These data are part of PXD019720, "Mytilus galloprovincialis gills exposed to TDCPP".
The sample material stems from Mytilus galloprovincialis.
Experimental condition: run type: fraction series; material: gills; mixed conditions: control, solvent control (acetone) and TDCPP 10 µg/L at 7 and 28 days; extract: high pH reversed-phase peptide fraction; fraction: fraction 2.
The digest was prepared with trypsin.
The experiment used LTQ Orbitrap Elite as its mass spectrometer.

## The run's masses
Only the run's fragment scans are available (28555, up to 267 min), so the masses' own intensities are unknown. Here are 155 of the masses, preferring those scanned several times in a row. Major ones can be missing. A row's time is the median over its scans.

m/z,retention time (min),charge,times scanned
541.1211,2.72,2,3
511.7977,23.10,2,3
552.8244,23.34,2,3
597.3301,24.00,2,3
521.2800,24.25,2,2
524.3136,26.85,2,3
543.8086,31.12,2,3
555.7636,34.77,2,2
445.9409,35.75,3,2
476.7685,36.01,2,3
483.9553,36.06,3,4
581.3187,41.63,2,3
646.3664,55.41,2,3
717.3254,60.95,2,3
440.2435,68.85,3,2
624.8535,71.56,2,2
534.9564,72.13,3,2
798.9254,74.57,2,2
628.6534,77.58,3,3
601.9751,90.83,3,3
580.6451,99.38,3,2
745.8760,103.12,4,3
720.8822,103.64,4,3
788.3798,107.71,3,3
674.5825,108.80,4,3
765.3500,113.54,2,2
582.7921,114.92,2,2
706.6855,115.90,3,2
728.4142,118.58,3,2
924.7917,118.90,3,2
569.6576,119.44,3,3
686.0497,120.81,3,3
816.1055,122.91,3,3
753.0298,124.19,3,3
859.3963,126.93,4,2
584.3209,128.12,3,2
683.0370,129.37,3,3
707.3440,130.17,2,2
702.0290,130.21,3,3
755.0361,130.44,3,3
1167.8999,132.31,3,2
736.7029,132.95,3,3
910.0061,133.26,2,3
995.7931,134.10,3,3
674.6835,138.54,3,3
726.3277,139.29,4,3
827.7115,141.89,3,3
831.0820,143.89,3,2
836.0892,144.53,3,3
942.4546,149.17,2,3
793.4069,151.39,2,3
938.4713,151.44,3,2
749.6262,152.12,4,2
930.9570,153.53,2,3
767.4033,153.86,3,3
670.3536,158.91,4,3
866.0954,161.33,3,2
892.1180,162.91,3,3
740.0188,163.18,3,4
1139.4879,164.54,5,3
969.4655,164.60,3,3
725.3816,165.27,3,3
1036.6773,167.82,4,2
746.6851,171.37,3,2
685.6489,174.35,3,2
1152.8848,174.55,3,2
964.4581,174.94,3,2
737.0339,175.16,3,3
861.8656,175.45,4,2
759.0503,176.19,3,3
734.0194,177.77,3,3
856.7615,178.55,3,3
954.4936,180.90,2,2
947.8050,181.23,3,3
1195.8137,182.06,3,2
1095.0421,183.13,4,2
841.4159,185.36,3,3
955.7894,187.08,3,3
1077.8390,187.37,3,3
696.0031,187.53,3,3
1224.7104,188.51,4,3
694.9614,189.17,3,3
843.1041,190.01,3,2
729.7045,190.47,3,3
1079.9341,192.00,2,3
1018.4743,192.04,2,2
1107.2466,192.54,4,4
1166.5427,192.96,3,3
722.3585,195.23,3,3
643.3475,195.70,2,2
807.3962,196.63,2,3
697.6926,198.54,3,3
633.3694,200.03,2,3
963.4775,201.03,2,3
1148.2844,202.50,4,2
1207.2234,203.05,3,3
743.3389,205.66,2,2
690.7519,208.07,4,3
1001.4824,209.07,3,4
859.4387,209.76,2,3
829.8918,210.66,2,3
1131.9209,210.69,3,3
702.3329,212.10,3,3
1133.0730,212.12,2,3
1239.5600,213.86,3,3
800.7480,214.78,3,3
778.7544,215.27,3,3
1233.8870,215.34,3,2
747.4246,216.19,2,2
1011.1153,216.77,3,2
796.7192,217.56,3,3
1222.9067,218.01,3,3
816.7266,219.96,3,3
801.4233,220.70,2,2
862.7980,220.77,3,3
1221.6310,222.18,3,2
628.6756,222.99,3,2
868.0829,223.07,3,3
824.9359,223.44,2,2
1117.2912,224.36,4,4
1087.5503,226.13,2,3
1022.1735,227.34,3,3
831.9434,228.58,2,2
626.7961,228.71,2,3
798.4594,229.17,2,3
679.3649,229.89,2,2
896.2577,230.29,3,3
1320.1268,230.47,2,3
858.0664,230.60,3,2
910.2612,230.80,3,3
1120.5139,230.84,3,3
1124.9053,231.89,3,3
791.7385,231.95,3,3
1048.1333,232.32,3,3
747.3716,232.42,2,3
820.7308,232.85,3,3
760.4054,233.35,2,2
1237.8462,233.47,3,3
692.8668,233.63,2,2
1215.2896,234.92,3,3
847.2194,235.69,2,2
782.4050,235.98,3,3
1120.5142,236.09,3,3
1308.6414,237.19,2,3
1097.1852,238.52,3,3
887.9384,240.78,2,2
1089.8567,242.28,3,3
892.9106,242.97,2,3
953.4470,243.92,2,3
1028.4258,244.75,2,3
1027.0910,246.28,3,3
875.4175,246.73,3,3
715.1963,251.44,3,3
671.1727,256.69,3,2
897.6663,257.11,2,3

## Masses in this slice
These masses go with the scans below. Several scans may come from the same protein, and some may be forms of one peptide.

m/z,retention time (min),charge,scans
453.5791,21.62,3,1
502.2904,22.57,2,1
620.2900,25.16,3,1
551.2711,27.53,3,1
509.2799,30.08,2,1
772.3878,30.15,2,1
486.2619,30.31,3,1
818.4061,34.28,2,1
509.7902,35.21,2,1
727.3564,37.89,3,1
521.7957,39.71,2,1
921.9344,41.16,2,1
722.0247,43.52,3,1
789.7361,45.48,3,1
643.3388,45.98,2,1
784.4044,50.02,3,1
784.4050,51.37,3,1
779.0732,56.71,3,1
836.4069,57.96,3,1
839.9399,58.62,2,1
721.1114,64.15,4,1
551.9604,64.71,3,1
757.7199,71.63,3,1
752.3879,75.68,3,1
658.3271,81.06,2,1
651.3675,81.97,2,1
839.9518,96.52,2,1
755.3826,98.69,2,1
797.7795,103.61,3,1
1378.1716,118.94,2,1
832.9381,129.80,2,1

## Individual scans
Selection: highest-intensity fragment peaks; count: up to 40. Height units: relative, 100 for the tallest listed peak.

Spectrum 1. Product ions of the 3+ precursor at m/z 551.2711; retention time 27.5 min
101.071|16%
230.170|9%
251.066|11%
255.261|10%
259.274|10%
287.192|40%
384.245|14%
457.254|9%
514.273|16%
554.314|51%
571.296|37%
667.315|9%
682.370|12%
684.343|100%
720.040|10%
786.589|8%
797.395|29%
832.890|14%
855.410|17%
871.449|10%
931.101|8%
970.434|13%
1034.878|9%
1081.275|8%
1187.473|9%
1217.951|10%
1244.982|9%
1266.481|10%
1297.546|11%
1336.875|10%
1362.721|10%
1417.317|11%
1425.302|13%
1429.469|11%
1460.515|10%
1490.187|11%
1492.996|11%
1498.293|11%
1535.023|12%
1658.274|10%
Labelled peaks: y4 (457.254) | y5 +G (514.273) | y6 +G (571.296) | y7 +P[Oxidation] (684.343) | y9 +GN (855.410) | y10 +D (970.434) | b1 +[TMT6plex]-G (287.192) | b2 +P (384.245) | b4 +P[Oxidation]G (554.314) | b5 +Q (682.370) | b6 +D (797.395) | y7-17 (667.315) | immonium Q (101.071) | whole tag (230.170)
Proposed peptide: [TMT6plex]-GPP[Oxidation]GQDGNP[Oxidation]GGQGPR
Assignment confidence: 75%
Competing matches: something else - 25%
From: Collagen, type II, alpha (MGAL_10B034337, A0A8B6FD83), if the peptide is right

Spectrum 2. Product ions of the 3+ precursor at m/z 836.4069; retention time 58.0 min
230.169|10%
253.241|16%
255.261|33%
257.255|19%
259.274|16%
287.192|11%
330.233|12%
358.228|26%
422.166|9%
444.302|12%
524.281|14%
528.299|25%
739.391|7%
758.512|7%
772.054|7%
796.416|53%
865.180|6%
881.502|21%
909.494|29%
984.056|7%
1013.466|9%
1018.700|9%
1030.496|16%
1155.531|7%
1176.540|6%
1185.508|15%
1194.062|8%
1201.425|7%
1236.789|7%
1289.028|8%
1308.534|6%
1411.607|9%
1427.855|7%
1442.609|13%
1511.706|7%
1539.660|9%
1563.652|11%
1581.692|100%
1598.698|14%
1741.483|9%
Labelled peaks: y10 (1030.496) | y16 (1598.698) | b1 +[TMT6plex]-G (287.192) | b2 +A (358.228) | b4 +P[Oxidation]G (528.299) | b6 +PN (739.391) | b7 +G (796.416) | b8 +I (909.494) | y10-17 (1013.466) | y12-17 (1185.508) | y14-17 (1411.607) | y16-17 (1581.692) | a2 (330.233) | a8 (881.502) | whole tag (230.169)
Proposed peptide: [TMT6plex]-GAP[Oxidation]GPNGIP[Oxidation]GPEGDSGRNGETGPR
Assignment confidence: 40%
Competing matches: something else - 60%
From: Collagen, type II, alpha (MGAL_10B034337, A0A8B6FD83), if the peptide is right

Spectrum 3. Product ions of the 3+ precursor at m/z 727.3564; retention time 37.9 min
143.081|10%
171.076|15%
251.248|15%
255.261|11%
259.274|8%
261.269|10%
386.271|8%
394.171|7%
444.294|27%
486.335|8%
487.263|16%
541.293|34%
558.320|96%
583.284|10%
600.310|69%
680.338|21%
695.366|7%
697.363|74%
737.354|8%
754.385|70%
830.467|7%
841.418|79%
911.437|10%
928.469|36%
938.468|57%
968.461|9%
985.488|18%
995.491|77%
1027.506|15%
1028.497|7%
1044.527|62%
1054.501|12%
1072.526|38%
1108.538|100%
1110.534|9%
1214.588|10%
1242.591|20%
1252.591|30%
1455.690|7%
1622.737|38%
Labelled peaks: y5 (487.263) | y6 +P[Oxidation] (600.310) | y7 +P (697.363) | y8 +G (754.385) | y9 +S (841.418) | y10 +P (938.468) | y11 +G (995.491) | y12 +P[Oxidation] (1108.538) | y14 +GS (1252.591) | y18 (1622.737) | b1 +[TMT6plex]-R (386.271) | b3 +GD (558.320) | b7 (928.469) | b8 +G (985.488) | b9 +S (1072.526) | b11 +P[Oxidation]G (1242.591) | y6-17 (583.284) | y7-17 (680.338) | y8-17 (737.354) | b3-17 (541.293) | b5-17 (695.366) | b7-17 (911.437) | b8-17 (968.461) | a9 (1044.527) | int P[Oxidation]G-28 (143.081) | int P[Oxidation]G (171.076)
Proposed peptide: [TMT6plex]-RGDPGTDGSP[Oxidation]GPSGPP[Oxidation]GPTGR
Assignment confidence: 90%
From: Collagen, type II, alpha (MGAL_10B034337, A0A8B6FD83)

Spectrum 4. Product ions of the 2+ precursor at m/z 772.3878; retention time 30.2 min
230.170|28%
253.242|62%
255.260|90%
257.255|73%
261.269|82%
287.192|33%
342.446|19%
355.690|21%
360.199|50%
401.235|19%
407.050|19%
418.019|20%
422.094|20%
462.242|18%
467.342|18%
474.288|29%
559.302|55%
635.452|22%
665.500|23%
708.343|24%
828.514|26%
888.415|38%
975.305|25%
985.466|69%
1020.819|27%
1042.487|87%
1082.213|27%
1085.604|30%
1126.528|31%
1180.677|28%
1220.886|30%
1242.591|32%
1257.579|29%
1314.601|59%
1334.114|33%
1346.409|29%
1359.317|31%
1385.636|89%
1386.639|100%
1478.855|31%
Labelled peaks: y4 (360.199) | y10 (888.415) | y11 +P (985.466) | y12 +G (1042.487) | y14 +NT (1257.579) | b1 +[TMT6plex]-G (287.192) | b2 +N (401.235) | b4 +TG (559.302) | a3 (474.288) | whole tag (230.170)
Proposed peptide: [TMT6plex]-GNTGPP[Oxidation]GATGEAGGR
Assignment confidence: 35%
Competing matches: something else - 65%
From: Collagen, type II, alpha (MGAL_10B034337, A0A8B6FD83), if the peptide is right

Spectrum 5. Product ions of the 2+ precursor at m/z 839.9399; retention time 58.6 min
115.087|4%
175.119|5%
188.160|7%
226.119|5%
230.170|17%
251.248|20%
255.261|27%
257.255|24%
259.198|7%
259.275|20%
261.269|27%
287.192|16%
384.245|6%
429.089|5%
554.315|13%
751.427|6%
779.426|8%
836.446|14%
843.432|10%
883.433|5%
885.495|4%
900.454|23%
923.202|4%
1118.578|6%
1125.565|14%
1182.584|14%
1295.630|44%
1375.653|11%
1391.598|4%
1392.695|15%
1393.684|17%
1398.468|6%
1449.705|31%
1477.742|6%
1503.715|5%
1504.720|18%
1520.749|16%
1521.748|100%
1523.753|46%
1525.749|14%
Labelled peaks: y1 +R (175.119) | y8 (843.432) | y9 +G (900.454) | y11 +PQ (1125.565) | y12 +G (1182.584) | y13 +P[Oxidation] (1295.630) | y14 +P (1392.695) | b1 +[TMT6plex]-G (287.192) | b2 +P (384.245) | b4 +P[Oxidation]G (554.315) | b6 +PQ (779.426) | b7 +G (836.446) | b10 +PQG (1118.578) | y9-17 (883.433) | y14-17 (1375.653) | a1 (259.198) | a6 (751.427) | whole tag (230.170)
Proposed peptide: [TMT6plex]-GPP[Oxidation]GPQGPQGVTGER
Assignment confidence: 90%
From: Collagen, type II, alpha (MGAL_10B034337, A0A8B6FD83)

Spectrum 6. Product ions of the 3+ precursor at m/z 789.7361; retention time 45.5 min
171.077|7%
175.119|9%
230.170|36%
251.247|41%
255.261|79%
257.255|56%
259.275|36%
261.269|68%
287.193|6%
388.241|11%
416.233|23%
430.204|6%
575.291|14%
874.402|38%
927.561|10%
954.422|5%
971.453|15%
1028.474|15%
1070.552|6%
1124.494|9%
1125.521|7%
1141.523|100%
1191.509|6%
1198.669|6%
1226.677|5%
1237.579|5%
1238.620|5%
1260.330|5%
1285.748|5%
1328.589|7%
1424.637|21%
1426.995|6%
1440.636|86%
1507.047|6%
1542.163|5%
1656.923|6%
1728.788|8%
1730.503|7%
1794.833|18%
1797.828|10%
Labelled peaks: y1 +R (175.119) | y6 (575.291) | y9 +P[Oxidation]GE (874.402) | y10 +P (971.453) | y11 +G (1028.474) | y12 +P[Oxidation] (1141.523) | y15 +P[Oxidation]GE (1440.636) | b1 +[TMT6plex]-G (287.193) | b2 +E (416.233) | b5 +PGK[TMT6plex] (927.561) | b8 +P[Oxidation]GE (1226.677) | y4-17 (430.204) | y10-17 (954.422) | y12-17 (1124.494) | a2 (388.241) | int P[Oxidation]G (171.077) | whole tag (230.170)
Proposed peptide: [TMT6plex]-GEPGK[TMT6plex]P[Oxidation]GEP[Oxidation]GPP[Oxidation]GEAGNTGR
Assignment confidence: 35%
Competing matches: something else - 65%
From: Collagen, type II, alpha (MGAL_10B034337, A0A8B6FD83), if the peptide is right

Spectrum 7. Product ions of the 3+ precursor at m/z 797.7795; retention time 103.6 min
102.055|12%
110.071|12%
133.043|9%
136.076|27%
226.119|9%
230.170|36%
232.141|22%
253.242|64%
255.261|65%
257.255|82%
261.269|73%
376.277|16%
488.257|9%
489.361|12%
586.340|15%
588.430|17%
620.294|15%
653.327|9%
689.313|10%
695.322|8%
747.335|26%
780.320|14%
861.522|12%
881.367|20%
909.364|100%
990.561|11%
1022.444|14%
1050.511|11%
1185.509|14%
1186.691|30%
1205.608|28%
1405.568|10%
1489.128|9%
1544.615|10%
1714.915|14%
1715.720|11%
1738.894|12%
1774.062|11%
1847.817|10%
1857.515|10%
Labelled peaks: y1 +K[TMT6plex] (376.277) | y2 +L (489.361) | y3 +V (588.430) | y6 +ASD (861.522) | y7 +E (990.561) | y9 +PV (1186.691) | b2 +[TMT6plex]-EE (488.257) | b5 +SGD (747.335) | immonium E (102.055) | whole tag (230.170)
Proposed peptide: [TMT6plex]-EESGDTK[TMT6plex]PVEASDVLK[TMT6plex]
Assignment confidence: 90%
From: EF-hand domain-containing protein (MGAL_10B051891, A0A8B6DN95)

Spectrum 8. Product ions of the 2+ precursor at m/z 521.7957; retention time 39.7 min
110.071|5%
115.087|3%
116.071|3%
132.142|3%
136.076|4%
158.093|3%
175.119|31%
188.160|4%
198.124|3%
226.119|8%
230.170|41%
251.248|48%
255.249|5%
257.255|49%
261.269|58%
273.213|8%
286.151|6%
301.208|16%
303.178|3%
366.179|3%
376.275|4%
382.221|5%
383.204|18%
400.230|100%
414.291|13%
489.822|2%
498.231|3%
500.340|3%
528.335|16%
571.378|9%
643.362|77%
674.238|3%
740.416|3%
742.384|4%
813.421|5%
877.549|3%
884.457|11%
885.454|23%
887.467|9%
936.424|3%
Labelled peaks: y1 +R (175.119) | y2 +Q (303.178) | y3 +P (400.230) | y6 +LND (742.384) | b1 +[TMT6plex]-A (301.208) | b2 +L (414.291) | b3 +N (528.335) | b4 +D (643.362) | b5 +P (740.416) | y1-17 (158.093) | y2-17 (286.151) | y3-18 (382.221) | y3-17 (383.204) | y4-17 (498.231) | a1 (273.213) | a3 (500.340) | int PQ-28 (198.124) | int PQ (226.119) | whole tag (230.170)
Proposed peptide: [TMT6plex]-ALNDPQR
Assignment confidence: 99%
From: Stalled ribosome sensor GCN1-like HEAT repeats region domain-containing protein (MGAL_10B057936, A0A8B6CHQ8)

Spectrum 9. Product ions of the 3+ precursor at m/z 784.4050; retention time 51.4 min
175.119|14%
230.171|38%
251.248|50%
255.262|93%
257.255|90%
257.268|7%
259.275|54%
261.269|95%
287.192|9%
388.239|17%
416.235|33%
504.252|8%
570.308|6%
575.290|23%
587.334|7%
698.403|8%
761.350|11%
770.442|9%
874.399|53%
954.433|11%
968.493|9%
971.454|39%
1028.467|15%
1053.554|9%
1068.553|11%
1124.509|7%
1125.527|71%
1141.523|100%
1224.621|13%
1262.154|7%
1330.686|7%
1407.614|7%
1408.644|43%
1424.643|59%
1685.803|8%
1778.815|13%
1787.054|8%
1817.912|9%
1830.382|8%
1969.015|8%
Labelled peaks: y1 +R (175.119) | y5 (504.252) | y6 +A (575.290) | y8 +GE (761.350) | y9 +P[Oxidation] (874.399) | y10 +P (971.454) | y11 +G (1028.467) | y12 +P[Oxidation] (1141.523) | y15 +PGE (1424.643) | y18^2 +PGK[TMT6plex] (968.493) | b1 +[TMT6plex]-G (287.192) | b2 +E (416.235) | b4 +PG (570.308) | y10-17 (954.433) | y15-17 (1407.614) | a2 (388.239) | whole tag (230.171)
Proposed peptide: [TMT6plex]-GEPGK[TMT6plex]PGEP[Oxidation]GPP[Oxidation]GEAGNTGR
Assignment confidence: 50%
Competing matches: [TMT6plex]-GEPGK[TMT6plex]P[Oxidation]GEPGPP[Oxidation]GEAGNTGR - 25%; something else - 25%
Too few site-determining ions to place the modification firmly.
From: Collagen, type II, alpha (MGAL_10B034337, A0A8B6FD83), if the peptide is right

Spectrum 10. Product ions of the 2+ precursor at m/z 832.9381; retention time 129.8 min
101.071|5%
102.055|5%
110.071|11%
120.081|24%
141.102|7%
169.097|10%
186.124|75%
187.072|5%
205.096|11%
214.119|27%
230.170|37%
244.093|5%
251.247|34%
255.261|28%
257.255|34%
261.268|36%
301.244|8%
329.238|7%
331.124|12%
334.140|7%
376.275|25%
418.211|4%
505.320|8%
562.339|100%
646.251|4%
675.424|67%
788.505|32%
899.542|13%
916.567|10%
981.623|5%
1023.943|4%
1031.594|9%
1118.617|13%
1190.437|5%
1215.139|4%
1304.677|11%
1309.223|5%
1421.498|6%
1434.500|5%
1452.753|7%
Labelled peaks: y1 +K[TMT6plex] (376.275) | y2 +E (505.320) | y3 +G (562.339) | y4 +I (675.424) | y5 +L (788.505) | y6 +Q (916.567) | y7 +D (1031.594) | y8 +S (1118.617) | y10 +GE (1304.677) | b2 +NV (214.119) | b4 +FG (418.211) | y6-17 (899.542) | a2 (186.124) | int GE (187.072) | int FG (205.096) | int DQ (244.093) | int SDQ (331.124) | int FGE (334.140) | immonium Q (101.071) | immonium E (102.055) | immonium F (120.081) | whole tag (230.170)
Proposed peptide: NVFGESDQLIGEK[TMT6plex]
Assignment confidence: 99%
From: Triosephosphate isomerase (MGAL_10B024853, A0A8B6BTY3)

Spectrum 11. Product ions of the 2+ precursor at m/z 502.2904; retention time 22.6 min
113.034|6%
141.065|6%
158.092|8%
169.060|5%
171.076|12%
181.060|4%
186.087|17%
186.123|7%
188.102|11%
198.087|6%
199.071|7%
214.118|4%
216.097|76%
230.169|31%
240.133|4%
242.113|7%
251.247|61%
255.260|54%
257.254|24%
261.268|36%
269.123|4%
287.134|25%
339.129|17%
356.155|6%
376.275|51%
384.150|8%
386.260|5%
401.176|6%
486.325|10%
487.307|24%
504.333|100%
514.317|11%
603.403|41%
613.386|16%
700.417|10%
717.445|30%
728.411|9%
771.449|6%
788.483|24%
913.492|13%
Labelled peaks: y1 +K[TMT6plex] (376.275) | y2 +Q (504.333) | y3 +V (603.403) | y4 +N (717.445) | y5 +A (788.483) | b2 +TN (216.097) | b3 +A (287.134) | b4 +N (401.176) | y2-18 (486.325) | y2-17 (487.307) | y4-17 (700.417) | y5-17 (771.449) | b2-18 (198.087) | b2-17 (199.071) | b3-18 (269.123) | b4-17 (384.150) | a2 (188.102) | int NA-28 (158.092) | int NA (186.087) | int NV-28 (186.123) | int NV (214.118) | whole tag (230.169)
Proposed peptide: TNANVQK[TMT6plex]
Assignment confidence: 99%
From: Prostaglandin-H2 D-isomerase / glutathione transferase (MGAL_10B026013, A0A8B6DV09)

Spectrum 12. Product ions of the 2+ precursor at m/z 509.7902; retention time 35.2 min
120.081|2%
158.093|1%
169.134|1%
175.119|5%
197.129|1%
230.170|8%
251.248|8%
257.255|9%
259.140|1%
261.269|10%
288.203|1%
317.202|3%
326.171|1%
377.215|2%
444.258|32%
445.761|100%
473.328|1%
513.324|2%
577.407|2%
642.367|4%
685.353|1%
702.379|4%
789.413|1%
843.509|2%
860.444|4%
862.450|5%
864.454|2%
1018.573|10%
Labelled peaks: y1 +R (175.119) | y3 +TT (377.215) | y6 +PVE (702.379) | b1 +[TMT6plex]-S (317.202) | b3 +PV (513.324) | b4 +E (642.367) | y1-17 (158.093) | y2-17 (259.140) | y6-17 (685.353) | p (1018.573) | whole tag (230.170)
Proposed peptide: [TMT6plex]-SPVETTR
Assignment confidence: 50%
Competing matches: something else - 50%
From: Tubulin-specific chaperone D (MGAL_10B022415, A0A8B6GFI1), if the peptide is right

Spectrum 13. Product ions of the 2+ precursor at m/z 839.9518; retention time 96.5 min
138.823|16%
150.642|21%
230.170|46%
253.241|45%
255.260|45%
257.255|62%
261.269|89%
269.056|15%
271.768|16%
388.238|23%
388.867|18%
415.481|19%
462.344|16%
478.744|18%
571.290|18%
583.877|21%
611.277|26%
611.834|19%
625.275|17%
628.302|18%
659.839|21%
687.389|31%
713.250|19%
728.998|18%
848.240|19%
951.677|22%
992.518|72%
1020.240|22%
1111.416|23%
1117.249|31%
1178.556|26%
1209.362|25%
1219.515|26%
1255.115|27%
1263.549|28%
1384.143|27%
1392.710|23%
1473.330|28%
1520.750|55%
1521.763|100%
Labelled peaks: y5 (571.290) | y6 +G (628.302) | y10 (992.518) | y14 (1392.710) | b2 +[TMT6plex]-GT (388.238) | b5 +LGE (687.389) | y6-17 (611.277) | whole tag (230.170)
Proposed peptide: [TMT6plex]-GTLGEPGPLGPP[Oxidation]GER
Assignment confidence: 35%
Competing matches: something else - 65%
From: Collagen, type II, alpha (MGAL_10B034337, A0A8B6FD83), if the peptide is right

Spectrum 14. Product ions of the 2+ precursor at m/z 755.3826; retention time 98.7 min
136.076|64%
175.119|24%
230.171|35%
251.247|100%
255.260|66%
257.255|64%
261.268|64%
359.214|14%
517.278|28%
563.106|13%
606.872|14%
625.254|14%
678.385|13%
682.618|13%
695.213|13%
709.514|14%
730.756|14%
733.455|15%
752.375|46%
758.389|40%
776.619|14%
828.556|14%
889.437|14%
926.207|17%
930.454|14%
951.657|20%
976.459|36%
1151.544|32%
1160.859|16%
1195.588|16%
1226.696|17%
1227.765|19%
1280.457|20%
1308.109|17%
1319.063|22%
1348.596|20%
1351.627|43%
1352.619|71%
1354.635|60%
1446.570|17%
Labelled peaks: y1 +R (175.119) | y6 (752.375) | y10 (1151.544) | b1 +[TMT6plex]-E (359.214) | b5 (758.389) | b6 +M (889.437) | b7 +S (976.459) | y4-17 (517.278) | immonium Y (136.076) | whole tag (230.171)
Proposed peptide: [TMT6plex]-EAVNDMSPYVR
Assignment confidence: 99%
From: AP-3 complex subunit beta (MGAL_10B084364, A0A8B6DV25)

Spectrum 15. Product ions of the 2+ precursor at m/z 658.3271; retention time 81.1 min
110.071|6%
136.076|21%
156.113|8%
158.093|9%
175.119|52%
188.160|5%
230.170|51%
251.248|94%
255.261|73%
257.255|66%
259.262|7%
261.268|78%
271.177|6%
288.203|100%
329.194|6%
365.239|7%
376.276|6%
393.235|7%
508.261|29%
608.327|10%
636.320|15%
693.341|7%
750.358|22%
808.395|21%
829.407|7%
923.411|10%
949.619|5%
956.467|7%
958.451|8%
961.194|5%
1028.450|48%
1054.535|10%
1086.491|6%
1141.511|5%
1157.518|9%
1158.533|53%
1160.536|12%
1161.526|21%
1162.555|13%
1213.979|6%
Labelled peaks: y1 +R (175.119) | y2 +I (288.203) | y6 (808.395) | y7 +D (923.411) | b1 +[TMT6plex]-Y (393.235) | b2 +D (508.261) | b3 +Q (636.320) | b4 +N (750.358) | b6 +YD (1028.450) | y1-17 (158.093) | y2-17 (271.177) | a1 (365.239) | a3 (608.327) | immonium Y (136.076) | whole tag (230.170)
Proposed peptide: [TMT6plex]-YDQNYDIR
Assignment confidence: 99%
From: AP-3 complex subunit beta (MGAL_10B084364, A0A8B6DV25)

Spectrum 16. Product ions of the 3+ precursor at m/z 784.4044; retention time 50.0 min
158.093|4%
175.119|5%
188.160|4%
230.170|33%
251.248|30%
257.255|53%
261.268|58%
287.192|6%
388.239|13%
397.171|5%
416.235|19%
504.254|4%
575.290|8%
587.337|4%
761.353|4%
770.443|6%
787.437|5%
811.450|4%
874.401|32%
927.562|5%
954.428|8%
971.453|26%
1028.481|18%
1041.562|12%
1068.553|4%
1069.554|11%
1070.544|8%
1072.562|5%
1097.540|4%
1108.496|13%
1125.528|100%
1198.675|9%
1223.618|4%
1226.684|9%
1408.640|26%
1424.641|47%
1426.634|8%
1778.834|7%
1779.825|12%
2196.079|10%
Labelled peaks: y1 +R (175.119) | y5 (504.254) | y6 +A (575.290) | y8 +GE (761.353) | y9 +P[Oxidation] (874.401) | y10 +P (971.453) | y11 +G (1028.481) | y12 +P (1125.528) | y15 +P[Oxidation]GE (1424.641) | b1 +[TMT6plex]-G (287.192) | b2 +E (416.235) | b5 +PGK[TMT6plex] (927.562) | b8 +P[Oxidation]GE (1226.684) | y1-17 (158.093) | y10-17 (954.428) | y12-17 (1108.496) | a2 (388.239) | int P[Oxidation]GEP (397.171) | int PGK[TMT6plex]P[Oxidation]GE (811.450) | whole tag (230.170)
Proposed peptide: [TMT6plex]-GEPGK[TMT6plex]P[Oxidation]GEPGPP[Oxidation]GEAGNTGR
Assignment confidence: 70%
Competing matches: something else - 30%
From: Collagen, type II, alpha (MGAL_10B034337, A0A8B6FD83), if the peptide is right

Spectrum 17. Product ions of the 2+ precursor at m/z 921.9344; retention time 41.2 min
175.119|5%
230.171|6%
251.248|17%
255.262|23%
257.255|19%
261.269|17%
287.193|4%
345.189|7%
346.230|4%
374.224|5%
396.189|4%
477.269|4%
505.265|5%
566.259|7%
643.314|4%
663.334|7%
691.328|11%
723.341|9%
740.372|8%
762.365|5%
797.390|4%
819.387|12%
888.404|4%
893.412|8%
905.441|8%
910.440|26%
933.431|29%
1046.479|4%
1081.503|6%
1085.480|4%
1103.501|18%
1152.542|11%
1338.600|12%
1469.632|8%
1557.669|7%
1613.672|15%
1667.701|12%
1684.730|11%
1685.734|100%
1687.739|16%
Labelled peaks: y1 +R (175.119) | y3 +P[Oxidation]G (345.189) | y6 +P[Oxidation]GQ (643.314) | y7 +P (740.372) | y8 +G (797.390) | y9 +P[Oxidation] (910.440) | y11 +GN (1081.503) | y12 +A (1152.542) | y14 +GE (1338.600) | b1 +[TMT6plex]-G (287.193) | b2 +S (374.224) | b3 +M (505.265) | b5 +GE (691.328) | b6 +A (762.365) | b7 +G (819.387) | b8 +N (933.431) | b9 +P[Oxidation] (1046.479) | b10 +G (1103.501) | y7-17 (723.341) | y9-17 (893.412) | b10-18 (1085.480) | a2 (346.230) | a3 (477.269) | a5 (663.334) | a8 (905.441) | int PP[Oxidation]GQ (396.189) | int P[Oxidation]GPP[Oxidation]GQ (566.259) | whole tag (230.171)
Proposed peptide: [TMT6plex]-GSMGEAGNP[Oxidation]GPP[Oxidation]GQP[Oxidation]GR
Assignment confidence: 75%
Competing matches: something else - 25%
From: Collagen, type II, alpha (MGAL_10B034337, A0A8B6FD83), if the peptide is right

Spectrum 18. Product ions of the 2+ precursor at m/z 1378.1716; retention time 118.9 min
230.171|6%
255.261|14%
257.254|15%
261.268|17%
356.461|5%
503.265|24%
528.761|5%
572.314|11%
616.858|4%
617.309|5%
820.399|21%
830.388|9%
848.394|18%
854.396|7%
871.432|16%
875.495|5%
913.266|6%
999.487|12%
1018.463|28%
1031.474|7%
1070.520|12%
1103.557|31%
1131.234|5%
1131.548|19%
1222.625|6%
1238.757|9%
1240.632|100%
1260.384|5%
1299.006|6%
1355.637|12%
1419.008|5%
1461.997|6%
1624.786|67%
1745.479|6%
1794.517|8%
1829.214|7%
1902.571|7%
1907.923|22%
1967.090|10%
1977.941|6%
Labelled peaks: y6 (572.314) | y9 +P[Oxidation]GE (871.432) | y11 +GA (999.487) | y12 +A (1070.520) | y14 +GL (1240.632) | y18 (1624.786) | b3 +[TMT6plex]-GTD (503.265) | b5 +GG (617.309) | b8 +SGS (848.394) | b10 +P[Oxidation]G (1018.463) | b11 +L (1131.548) | y9-17 (854.396) | y14-18 (1222.625) | y22-17 (1977.941) | b8-18 (830.388) | a8 (820.399) | a11 (1103.557) | whole tag (230.171)
Proposed peptide: [TMT6plex]-GTDGGSGSP[Oxidation]GLP[Oxidation]GVDGLAGAP[Oxidation]GESGPVGR
Assignment confidence: 40%
Competing matches: something else - 60%
From: Collagen, type II, alpha (MGAL_10B034337, A0A8B6FD83), if the peptide is right

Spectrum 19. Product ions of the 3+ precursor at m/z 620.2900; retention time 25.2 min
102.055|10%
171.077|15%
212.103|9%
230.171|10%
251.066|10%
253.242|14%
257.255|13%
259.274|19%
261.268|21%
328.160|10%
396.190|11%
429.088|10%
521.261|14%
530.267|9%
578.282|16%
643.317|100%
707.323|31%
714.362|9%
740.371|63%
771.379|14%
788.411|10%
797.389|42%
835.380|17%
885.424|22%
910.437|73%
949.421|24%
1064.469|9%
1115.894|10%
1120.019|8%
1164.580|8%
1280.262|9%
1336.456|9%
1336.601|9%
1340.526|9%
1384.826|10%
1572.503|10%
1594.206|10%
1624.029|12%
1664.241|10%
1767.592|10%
Labelled peaks: y5 (530.267) | y6 +P[Oxidation] (643.317) | y7 +P (740.371) | y8 +G (797.389) | y9 +P[Oxidation] (910.437) | b3 +[TMT6plex]-GSM[Oxidation] (521.261) | b4 +G (578.282) | b5 +E (707.323) | b7 +AG (835.380) | b8 +N (949.421) | y3-17 (328.160) | y11-17 (1064.469) | b6-64 (714.362) | b7-64 (771.379) | b8-64 (885.424) | int P[Oxidation]G (171.077) | int PP[Oxidation]GQ (396.190) | immonium E (102.055) | whole tag (230.171)
Proposed peptide: [TMT6plex]-GSM[Oxidation]GEAGNP[Oxidation]GPP[Oxidation]GQP[Oxidation]GR
Assignment confidence: 75%
Competing matches: something else - 25%
From: Collagen, type II, alpha (MGAL_10B034337, A0A8B6FD83), if the peptide is right

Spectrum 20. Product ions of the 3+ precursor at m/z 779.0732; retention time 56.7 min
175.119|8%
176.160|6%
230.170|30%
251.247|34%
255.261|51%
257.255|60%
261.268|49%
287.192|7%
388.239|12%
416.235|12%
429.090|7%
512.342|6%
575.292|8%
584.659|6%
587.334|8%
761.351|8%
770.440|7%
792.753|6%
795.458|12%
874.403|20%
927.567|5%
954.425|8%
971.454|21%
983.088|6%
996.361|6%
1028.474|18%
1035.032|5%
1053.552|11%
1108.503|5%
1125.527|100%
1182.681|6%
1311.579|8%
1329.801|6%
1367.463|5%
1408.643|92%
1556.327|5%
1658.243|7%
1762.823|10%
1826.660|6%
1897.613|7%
Labelled peaks: y1 +R (175.119) | y6 (575.292) | y8 +GE (761.351) | y9 +P[Oxidation] (874.403) | y10 +P (971.454) | y11 +G (1028.474) | y12 +P (1125.527) | y15 +PGE (1408.643) | b1 +[TMT6plex]-G (287.192) | b2 +E (416.235) | b5 +PGK[TMT6plex] (927.567) | y10-17 (954.425) | y12-17 (1108.503) | a2 (388.239) | int PGK[TMT6plex] (512.342) | int PGK[TMT6plex]PGE (795.458) | whole tag (230.170)
Proposed peptide: [TMT6plex]-GEPGK[TMT6plex]PGEPGPP[Oxidation]GEAGNTGR
Assignment confidence: 75%
Competing matches: something else - 25%
From: Collagen, type II, alpha (MGAL_10B034337, A0A8B6FD83), if the peptide is right

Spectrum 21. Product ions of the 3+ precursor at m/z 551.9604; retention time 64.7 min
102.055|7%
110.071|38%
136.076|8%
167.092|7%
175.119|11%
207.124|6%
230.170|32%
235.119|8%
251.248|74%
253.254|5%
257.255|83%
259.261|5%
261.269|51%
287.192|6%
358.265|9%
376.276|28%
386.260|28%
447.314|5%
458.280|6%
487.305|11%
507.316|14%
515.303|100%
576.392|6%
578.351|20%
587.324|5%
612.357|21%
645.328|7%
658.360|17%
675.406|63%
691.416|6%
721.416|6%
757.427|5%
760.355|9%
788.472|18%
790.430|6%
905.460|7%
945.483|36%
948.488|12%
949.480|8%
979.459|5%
Labelled peaks: y1 +K[TMT6plex] (376.276) | y2 +M (507.316) | y3 +A (578.351) | y4 +P (675.406) | y5 +D (790.430) | y6 +D (905.460) | b1 +[TMT6plex]-G (287.192) | b2 +V (386.260) | b3 +E (515.303) | b4 +P (612.357) | a2 (358.265) | a3 (487.305) | int PH-28 (207.124) | int PH (235.119) | immonium E (102.055) | immonium H (110.071) | whole tag (230.170)
Proposed peptide: [TMT6plex]-GVEPHDDPAMK[TMT6plex]
Assignment confidence: 99%
From: Cytoplasmic FMR1-interacting protein (MGAL_10B046681, A0A8B6F6V8)

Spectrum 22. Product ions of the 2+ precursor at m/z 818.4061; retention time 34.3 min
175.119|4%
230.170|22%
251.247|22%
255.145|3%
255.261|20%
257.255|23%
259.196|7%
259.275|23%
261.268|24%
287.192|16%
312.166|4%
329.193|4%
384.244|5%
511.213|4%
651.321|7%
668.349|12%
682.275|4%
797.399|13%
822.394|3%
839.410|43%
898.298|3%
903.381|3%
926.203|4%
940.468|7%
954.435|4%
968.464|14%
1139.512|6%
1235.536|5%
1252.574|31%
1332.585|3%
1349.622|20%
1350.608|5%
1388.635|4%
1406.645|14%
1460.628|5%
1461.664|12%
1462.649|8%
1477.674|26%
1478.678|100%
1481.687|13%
Labelled peaks: y1 +R (175.119) | y3 +GP (329.193) | y7 (668.349) | y9 +GN (839.410) | y10 +D (954.435) | y12 +GQ (1139.512) | y13 +P[Oxidation] (1252.574) | y14 +P (1349.622) | b1 +[TMT6plex]-G (287.192) | b2 +P (384.244) | b6 (797.399) | b8 +GN (968.464) | y2-17 (255.145) | y3-17 (312.166) | y7-17 (651.321) | y9-17 (822.394) | y13-17 (1235.536) | y14-17 (1332.585) | a1 (259.196) | a8 (940.468) | int PP[Oxidation]GQD (511.213) | whole tag (230.170)
Proposed peptide: [TMT6plex]-GPP[Oxidation]GQDGNPGGQGPR
Assignment confidence: 90%
From: Collagen, type II, alpha (MGAL_10B034337, A0A8B6FD83)

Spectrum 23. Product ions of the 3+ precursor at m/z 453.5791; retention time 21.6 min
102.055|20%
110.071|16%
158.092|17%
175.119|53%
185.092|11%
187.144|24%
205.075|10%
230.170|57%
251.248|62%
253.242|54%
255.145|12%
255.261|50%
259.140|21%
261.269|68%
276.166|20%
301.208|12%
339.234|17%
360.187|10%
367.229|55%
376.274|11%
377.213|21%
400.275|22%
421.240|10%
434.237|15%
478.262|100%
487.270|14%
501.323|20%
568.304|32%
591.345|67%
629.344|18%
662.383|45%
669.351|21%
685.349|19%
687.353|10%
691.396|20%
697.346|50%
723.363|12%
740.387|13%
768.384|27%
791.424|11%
Labelled peaks: y1 +R (175.119) | y2 +T (276.166) | y3 +T (377.213) | y4 +T (478.262) | y5 +I (591.345) | y6 +A (662.383) | y7 +E (791.424) | b1 +[TMT6plex]-H (367.229) | b3 +SN (568.304) | b4 +E (697.346) | b5 +A (768.384) | y1-17 (158.092) | y2-17 (259.140) | y3-17 (360.187) | a1 (339.234) | a4 (669.351) | a5 (740.387) | immonium E (102.055) | immonium H (110.071) | whole tag (230.170)
Proposed peptide: [TMT6plex]-HSNEAITTTR
Assignment confidence: 99%
From: Cytoplasmic FMR1-interacting protein (MGAL_10B046681, A0A8B6F6V8)

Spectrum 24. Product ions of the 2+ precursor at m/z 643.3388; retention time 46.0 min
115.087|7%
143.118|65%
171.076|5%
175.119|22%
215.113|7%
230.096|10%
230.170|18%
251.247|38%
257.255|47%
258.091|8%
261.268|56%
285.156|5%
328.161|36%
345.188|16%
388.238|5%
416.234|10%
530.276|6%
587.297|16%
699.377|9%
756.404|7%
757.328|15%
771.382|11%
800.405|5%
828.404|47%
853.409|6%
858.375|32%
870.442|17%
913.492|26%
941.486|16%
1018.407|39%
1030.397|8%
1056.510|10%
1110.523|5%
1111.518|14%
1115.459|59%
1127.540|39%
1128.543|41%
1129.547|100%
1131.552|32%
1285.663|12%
Labelled peaks: y1 +R (175.119) | y3 +P[Oxidation]G (345.188) | y7 (699.377) | y8 +G (756.404) | y9 +N (870.442) | b2 +[TMT6plex]-GE (416.234) | b3 +N (530.276) | b4 +G (587.297) | b6 +PS (771.382) | b7 +G (828.404) | b8 +L (941.486) | y2-17 (215.113) | y3-17 (328.161) | y9-17 (853.409) | a2 (388.238) | a7 (800.405) | a8 (913.492) | p (1285.663) | whole tag (230.170)
Proposed peptide: [TMT6plex]-GENGPSGLP[Oxidation]GR
Assignment confidence: 75%
Competing matches: something else - 25%
From: Collagen, type IV, alpha (MGAL_10B042321, A0A8B6CLB1), if the peptide is right

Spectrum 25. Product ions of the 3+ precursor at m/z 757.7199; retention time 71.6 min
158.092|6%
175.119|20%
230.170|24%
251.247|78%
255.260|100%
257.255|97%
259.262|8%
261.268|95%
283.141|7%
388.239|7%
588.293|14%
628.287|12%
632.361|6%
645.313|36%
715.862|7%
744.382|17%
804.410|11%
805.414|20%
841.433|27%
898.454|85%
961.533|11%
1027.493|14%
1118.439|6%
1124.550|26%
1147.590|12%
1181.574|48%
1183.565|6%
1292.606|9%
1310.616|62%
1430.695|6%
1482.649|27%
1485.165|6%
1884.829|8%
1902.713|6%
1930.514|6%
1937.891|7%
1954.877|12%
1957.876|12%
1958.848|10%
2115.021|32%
Labelled peaks: no ion series assigned
Proposed peptide: none found

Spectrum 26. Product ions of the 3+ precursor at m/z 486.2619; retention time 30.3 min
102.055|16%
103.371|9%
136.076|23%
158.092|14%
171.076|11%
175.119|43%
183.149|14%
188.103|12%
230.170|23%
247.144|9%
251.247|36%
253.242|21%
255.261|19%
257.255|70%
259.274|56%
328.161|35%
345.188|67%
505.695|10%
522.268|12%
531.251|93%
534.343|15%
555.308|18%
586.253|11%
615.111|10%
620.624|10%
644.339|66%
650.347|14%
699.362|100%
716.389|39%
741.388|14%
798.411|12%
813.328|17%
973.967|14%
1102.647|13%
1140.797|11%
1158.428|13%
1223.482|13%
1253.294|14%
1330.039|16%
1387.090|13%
Labelled peaks: y1 +R (175.119) | y3 +P[Oxidation]G (345.188) | y5 +GE (531.251) | y6 +L (644.339) | y7 +P (741.388) | y8 +G (798.411) | b5 (716.389) | y1-17 (158.092) | y3-17 (328.161) | b3-17 (555.308) | b5-17 (699.362) | int P[Oxidation]G (171.076) | immonium E (102.055) | whole tag (230.170)
Proposed peptide: [TMT6plex]-RGESGPLGEP[Oxidation]GR
Assignment confidence: 75%
Competing matches: something else - 25%
From: Collagen, type II, alpha (MGAL_10B034337, A0A8B6FD83), if the peptide is right

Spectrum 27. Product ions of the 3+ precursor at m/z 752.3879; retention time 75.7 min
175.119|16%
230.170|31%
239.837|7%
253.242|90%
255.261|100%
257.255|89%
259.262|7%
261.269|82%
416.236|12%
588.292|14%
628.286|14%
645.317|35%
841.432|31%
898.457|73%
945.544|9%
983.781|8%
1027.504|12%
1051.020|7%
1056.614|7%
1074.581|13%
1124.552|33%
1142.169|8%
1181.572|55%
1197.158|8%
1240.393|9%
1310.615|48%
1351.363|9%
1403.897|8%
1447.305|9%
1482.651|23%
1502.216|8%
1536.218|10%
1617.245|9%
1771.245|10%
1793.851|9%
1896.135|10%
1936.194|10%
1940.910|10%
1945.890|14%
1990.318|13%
Labelled peaks: y1 +R (175.119) | y5 (588.292) | y6 +G (645.317) | y8 +PV (841.432) | y9 +G (898.457) | y10 +E (1027.504) | y11 +P (1124.552) | y12 +G (1181.572) | y13 +E (1310.615) | y15 +GD (1482.651) | b2 +[TMT6plex]-GE (416.236) | b5 +K[TMT6plex]GD (945.544) | b6 +E (1074.581) | y6-17 (628.286) | whole tag (230.170)
Proposed peptide: [TMT6plex]-GEK[TMT6plex]GDEGPEGPVGPQGMR
Assignment confidence: 99%
From: Collagen, type II, alpha (MGAL_10B034337, A0A8B6FD83)

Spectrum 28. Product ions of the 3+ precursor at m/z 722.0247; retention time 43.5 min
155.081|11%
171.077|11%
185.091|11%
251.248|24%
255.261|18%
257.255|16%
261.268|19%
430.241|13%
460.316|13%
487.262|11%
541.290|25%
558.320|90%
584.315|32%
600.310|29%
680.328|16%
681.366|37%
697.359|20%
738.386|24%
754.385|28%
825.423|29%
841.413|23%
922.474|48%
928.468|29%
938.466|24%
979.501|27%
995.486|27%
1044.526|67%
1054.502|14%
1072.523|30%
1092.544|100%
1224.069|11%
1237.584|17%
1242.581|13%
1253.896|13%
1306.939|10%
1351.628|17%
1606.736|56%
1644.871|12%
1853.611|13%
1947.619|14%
Compared with scan 3, the neutral mass is about 16.00 Da lighter. Recurring here: scan 3's b3, b7, b9, b11 and y5. Moved by the same mass: scan 3's y6 to 584.315, y7 to 681.366, y8 to 738.386, y9 to 825.423, y10 to 922.474.
Labelled peaks: y4 (430.241) | y5 +G (487.262) | y6 +P (584.315) | y7 +P (681.366) | y8 +G (738.386) | y9 +S (825.423) | y10 +P (922.474) | y11 +G (979.501) | y12 +P[Oxidation] (1092.544) | y15 +DGS (1351.628) | y18 +PGT (1606.736) | b3 +[TMT6plex]-RGD (558.320) | b7 (928.468) | b9 +GS (1072.523) | b11 +P[Oxidation]G (1242.581) | b20^2 (995.486) | b3-17 (541.290) | b9-18 (1054.502) | a9 (1044.526) | int PG (155.081) | int P[Oxidation]G (171.077) | int PS (185.091)
Proposed peptide: [TMT6plex]-RGDPGTDGSP[Oxidation]GPSGPPGPTGR
Assignment confidence: 70%
Competing matches: something else - 30%
From: Collagen, type II, alpha (MGAL_10B034337, A0A8B6FD83), if the peptide is right

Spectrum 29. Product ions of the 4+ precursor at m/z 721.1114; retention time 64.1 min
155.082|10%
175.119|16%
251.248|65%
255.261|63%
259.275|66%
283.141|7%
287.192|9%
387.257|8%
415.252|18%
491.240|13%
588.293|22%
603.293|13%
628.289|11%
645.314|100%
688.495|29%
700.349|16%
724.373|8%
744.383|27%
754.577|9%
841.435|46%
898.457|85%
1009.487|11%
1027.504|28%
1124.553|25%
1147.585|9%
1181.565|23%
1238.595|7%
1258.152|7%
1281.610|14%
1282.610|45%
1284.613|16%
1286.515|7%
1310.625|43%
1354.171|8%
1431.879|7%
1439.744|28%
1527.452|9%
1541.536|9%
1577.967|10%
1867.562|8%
Against scan 27, this peptide measures about 626.27 Da heavier. The peaks in common include that scan's y5, y6, y8, y9, y10, y11, y12 and y13.
Labelled peaks: y1 +R (175.119) | y4 +QGM (491.240) | y5 +P (588.293) | y6 +G (645.314) | y7 +V (744.383) | y8 +P (841.435) | y9 +G (898.457) | y10 +E (1027.504) | y11 +P (1124.553) | y12 +G (1181.565) | y13 +E (1310.625) | b1 +[TMT6plex]-G (287.192) | b2 +Q (415.252) | b5 +P[Oxidation]GD (700.349) | b19^2 (1147.585) | b23^2 (1354.171) | y6-17 (628.289) | y10-18 (1009.487) | a2 (387.257) | int GP (155.082) | int GPQ (283.141)
Proposed peptide: [TMT6plex]-GQP[Oxidation]GDRGEK[TMT6plex]GDEGPEGPVGPQGMR
Assignment confidence: 70%
Competing matches: something else - 30%
From: Collagen, type II, alpha (MGAL_10B034337, A0A8B6FD83), if the peptide is right

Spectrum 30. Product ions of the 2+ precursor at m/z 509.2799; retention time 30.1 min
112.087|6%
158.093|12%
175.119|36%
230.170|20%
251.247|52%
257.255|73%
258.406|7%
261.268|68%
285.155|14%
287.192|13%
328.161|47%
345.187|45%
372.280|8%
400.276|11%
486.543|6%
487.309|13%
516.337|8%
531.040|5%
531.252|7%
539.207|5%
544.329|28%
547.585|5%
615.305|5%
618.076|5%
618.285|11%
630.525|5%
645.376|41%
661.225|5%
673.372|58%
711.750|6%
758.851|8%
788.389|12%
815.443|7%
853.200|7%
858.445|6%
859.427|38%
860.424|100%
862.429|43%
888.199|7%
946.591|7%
Labelled peaks: y1 +R (175.119) | y3 +P[Oxidation]G (345.187) | y5 +GE (531.252) | y6 +S (618.285) | b1 +[TMT6plex]-G (287.192) | b2 +I (400.276) | b3 +S (487.309) | b4 +G (544.329) | b5 +E (673.372) | y1-17 (158.093) | y3-17 (328.161) | a2 (372.280) | a4 (516.337) | a5 (645.376) | immonium R-17 (112.087) | whole tag (230.170)
Proposed peptide: [TMT6plex]-GISGEP[Oxidation]GR
Assignment confidence: 75%
Competing matches: something else - 25%
From: Collagen, type IV, alpha (MGAL_10B042321, A0A8B6CLB1), if the peptide is right

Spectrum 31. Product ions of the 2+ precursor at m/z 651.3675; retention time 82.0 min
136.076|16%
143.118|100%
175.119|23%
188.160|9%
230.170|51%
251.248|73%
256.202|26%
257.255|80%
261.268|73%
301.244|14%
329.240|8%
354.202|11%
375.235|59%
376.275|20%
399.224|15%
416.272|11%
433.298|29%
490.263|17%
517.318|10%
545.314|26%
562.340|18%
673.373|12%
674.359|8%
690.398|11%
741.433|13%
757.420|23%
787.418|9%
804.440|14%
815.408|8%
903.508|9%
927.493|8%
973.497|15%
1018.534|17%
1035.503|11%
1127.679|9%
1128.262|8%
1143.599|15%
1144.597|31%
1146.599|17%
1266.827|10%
Labelled peaks: y1 +R (175.119) | y3 +SL (375.235) | y4 +N[Deamidated] (490.263) | y7 +PVA (757.420) | y9 +SE (973.497) | b1 +[TMT6plex]-V (329.240) | b2 +S (416.272) | b3 +E (545.314) | b5 +PV (741.433) | b7 +AN[Deamidated] (927.493) | a1 (301.244) | a3 (517.318) | whole tag (230.170)
Proposed peptide: [TMT6plex]-VSEPVAN[Deamidated]SLR
Assignment confidence: 99%
From: Triosephosphate isomerase (MGAL_10B024853, A0A8B6BTY3)

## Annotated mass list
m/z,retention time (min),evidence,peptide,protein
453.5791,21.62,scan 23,[TMT6plex]-HSNEAITTTR,Cytoplasmic FMR1-interacting protein (A0A8B6F6V8)
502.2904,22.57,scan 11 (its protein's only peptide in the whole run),TNANVQK[TMT6plex],Prostaglandin-H2 D-isomerase / glutathione transferase (A0A8B6DV09) (rests on one peptide)
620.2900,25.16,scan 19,[TMT6plex]-GSM[Oxidation]GEAGNP[Oxidation]GPP[Oxidation]GQP[Oxidation]GR (uncertain),"Collagen, type II, alpha (A0A8B6FD83), if the peptide is right"
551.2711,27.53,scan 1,[TMT6plex]-GPP[Oxidation]GQDGNP[Oxidation]GGQGPR (uncertain),"Collagen, type II, alpha (A0A8B6FD83), if the peptide is right"
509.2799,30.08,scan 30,[TMT6plex]-GISGEP[Oxidation]GR (uncertain),"Collagen, type IV, alpha (A0A8B6CLB1), if the peptide is right"
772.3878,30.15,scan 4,[TMT6plex]-GNTGPP[Oxidation]GATGEAGGR (only a guess),"Collagen, type II, alpha (A0A8B6FD83), if the peptide is right"
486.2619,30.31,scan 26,[TMT6plex]-RGESGPLGEP[Oxidation]GR (uncertain),"Collagen, type II, alpha (A0A8B6FD83), if the peptide is right"
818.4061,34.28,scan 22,[TMT6plex]-GPP[Oxidation]GQDGNPGGQGPR,"Collagen, type II, alpha (A0A8B6FD83)"
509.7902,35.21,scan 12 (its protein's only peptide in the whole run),[TMT6plex]-SPVETTR (only a guess),"Tubulin-specific chaperone D (A0A8B6GFI1), if the peptide is right (rests on one peptide)"
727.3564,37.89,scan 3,[TMT6plex]-RGDPGTDGSP[Oxidation]GPSGPP[Oxidation]GPTGR,"Collagen, type II, alpha (A0A8B6FD83)"
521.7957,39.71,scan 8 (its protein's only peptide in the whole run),[TMT6plex]-ALNDPQR,Stalled ribosome sensor GCN1-like HEAT repeats region domain-containing protein (A0A8B6CHQ8) (rests on one peptide)
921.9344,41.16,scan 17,[TMT6plex]-GSMGEAGNP[Oxidation]GPP[Oxidation]GQP[Oxidation]GR (uncertain),"Collagen, type II, alpha (A0A8B6FD83), if the peptide is right"
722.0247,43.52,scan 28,[TMT6plex]-RGDPGTDGSP[Oxidation]GPSGPPGPTGR (uncertain),"Collagen, type II, alpha (A0A8B6FD83), if the peptide is right"
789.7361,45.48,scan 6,[TMT6plex]-GEPGK[TMT6plex]P[Oxidation]GEP[Oxidation]GPP[Oxidation]GEAGNTGR (only a guess),"Collagen, type II, alpha (A0A8B6FD83), if the peptide is right"
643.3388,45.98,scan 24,[TMT6plex]-GENGPSGLP[Oxidation]GR (uncertain),"Collagen, type IV, alpha (A0A8B6CLB1), if the peptide is right"
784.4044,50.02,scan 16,[TMT6plex]-GEPGK[TMT6plex]P[Oxidation]GEPGPP[Oxidation]GEAGNTGR (uncertain),"Collagen, type II, alpha (A0A8B6FD83), if the peptide is right"
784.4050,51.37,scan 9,[TMT6plex]-GEPGK[TMT6plex]PGEP[Oxidation]GPP[Oxidation]GEAGNTGR (only a guess),"Collagen, type II, alpha (A0A8B6FD83), if the peptide is right"
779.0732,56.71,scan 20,[TMT6plex]-GEPGK[TMT6plex]PGEPGPP[Oxidation]GEAGNTGR (uncertain),"Collagen, type II, alpha (A0A8B6FD83), if the peptide is right"
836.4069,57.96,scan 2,[TMT6plex]-GAP[Oxidation]GPNGIP[Oxidation]GPEGDSGRNGETGPR (only a guess),"Collagen, type II, alpha (A0A8B6FD83), if the peptide is right"
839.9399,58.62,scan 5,[TMT6plex]-GPP[Oxidation]GPQGPQGVTGER,"Collagen, type II, alpha (A0A8B6FD83)"
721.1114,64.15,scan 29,[TMT6plex]-GQP[Oxidation]GDRGEK[TMT6plex]GDEGPEGPVGPQGMR (uncertain),"Collagen, type II, alpha (A0A8B6FD83), if the peptide is right"
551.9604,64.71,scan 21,[TMT6plex]-GVEPHDDPAMK[TMT6plex],Cytoplasmic FMR1-interacting protein (A0A8B6F6V8)
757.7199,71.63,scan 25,no label,-
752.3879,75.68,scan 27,[TMT6plex]-GEK[TMT6plex]GDEGPEGPVGPQGMR,"Collagen, type II, alpha (A0A8B6FD83)"
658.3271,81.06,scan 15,[TMT6plex]-YDQNYDIR,AP-3 complex subunit beta (A0A8B6DV25)
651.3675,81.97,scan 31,[TMT6plex]-VSEPVAN[Deamidated]SLR,Triosephosphate isomerase (A0A8B6BTY3)
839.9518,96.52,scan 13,[TMT6plex]-GTLGEPGPLGPP[Oxidation]GER (only a guess),"Collagen, type II, alpha (A0A8B6FD83), if the peptide is right"
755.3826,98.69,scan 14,[TMT6plex]-EAVNDMSPYVR,AP-3 complex subunit beta (A0A8B6DV25)
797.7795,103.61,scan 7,[TMT6plex]-EESGDTK[TMT6plex]PVEASDVLK[TMT6plex],EF-hand domain-containing protein (A0A8B6DN95)
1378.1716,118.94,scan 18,[TMT6plex]-GTDGGSGSP[Oxidation]GLP[Oxidation]GVDGLAGAP[Oxidation]GESGPVGR (only a guess),"Collagen, type II, alpha (A0A8B6FD83), if the peptide is right"
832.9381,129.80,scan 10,NVFGESDQLIGEK[TMT6plex],Triosephosphate isomerase (A0A8B6BTY3)

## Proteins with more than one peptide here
- Scans 3, 5, 22 and 27: 4 peptides of Collagen, type II, alpha (MGAL_10B034337, A0A8B6FD83). These scans cover residues 582-596, 708-725, 1071-1085 and 1133-1153 of its 1436 residues. Scans 1, 2, 4, 6, 9, 13, 16, 17, 18, 19, 20, 26, 28 and 29 may belong here too.
- Scans 10 and 31: 2 peptides of Triosephosphate isomerase (MGAL_10B024853, A0A8B6BTY3). These scans cover residues 101-113 and 199-208 of its 251 residues.
- Scans 14 and 15: 2 peptides of AP-3 complex subunit beta (MGAL_10B084364, A0A8B6DV25). These scans cover residues 151-161 and 559-566 of its 1087 residues.
- Scans 21 and 23: 2 peptides of Cytoplasmic FMR1-interacting protein (MGAL_10B046681, A0A8B6F6V8). These scans cover residues 366-375 and 521-531 of its 1259 residues.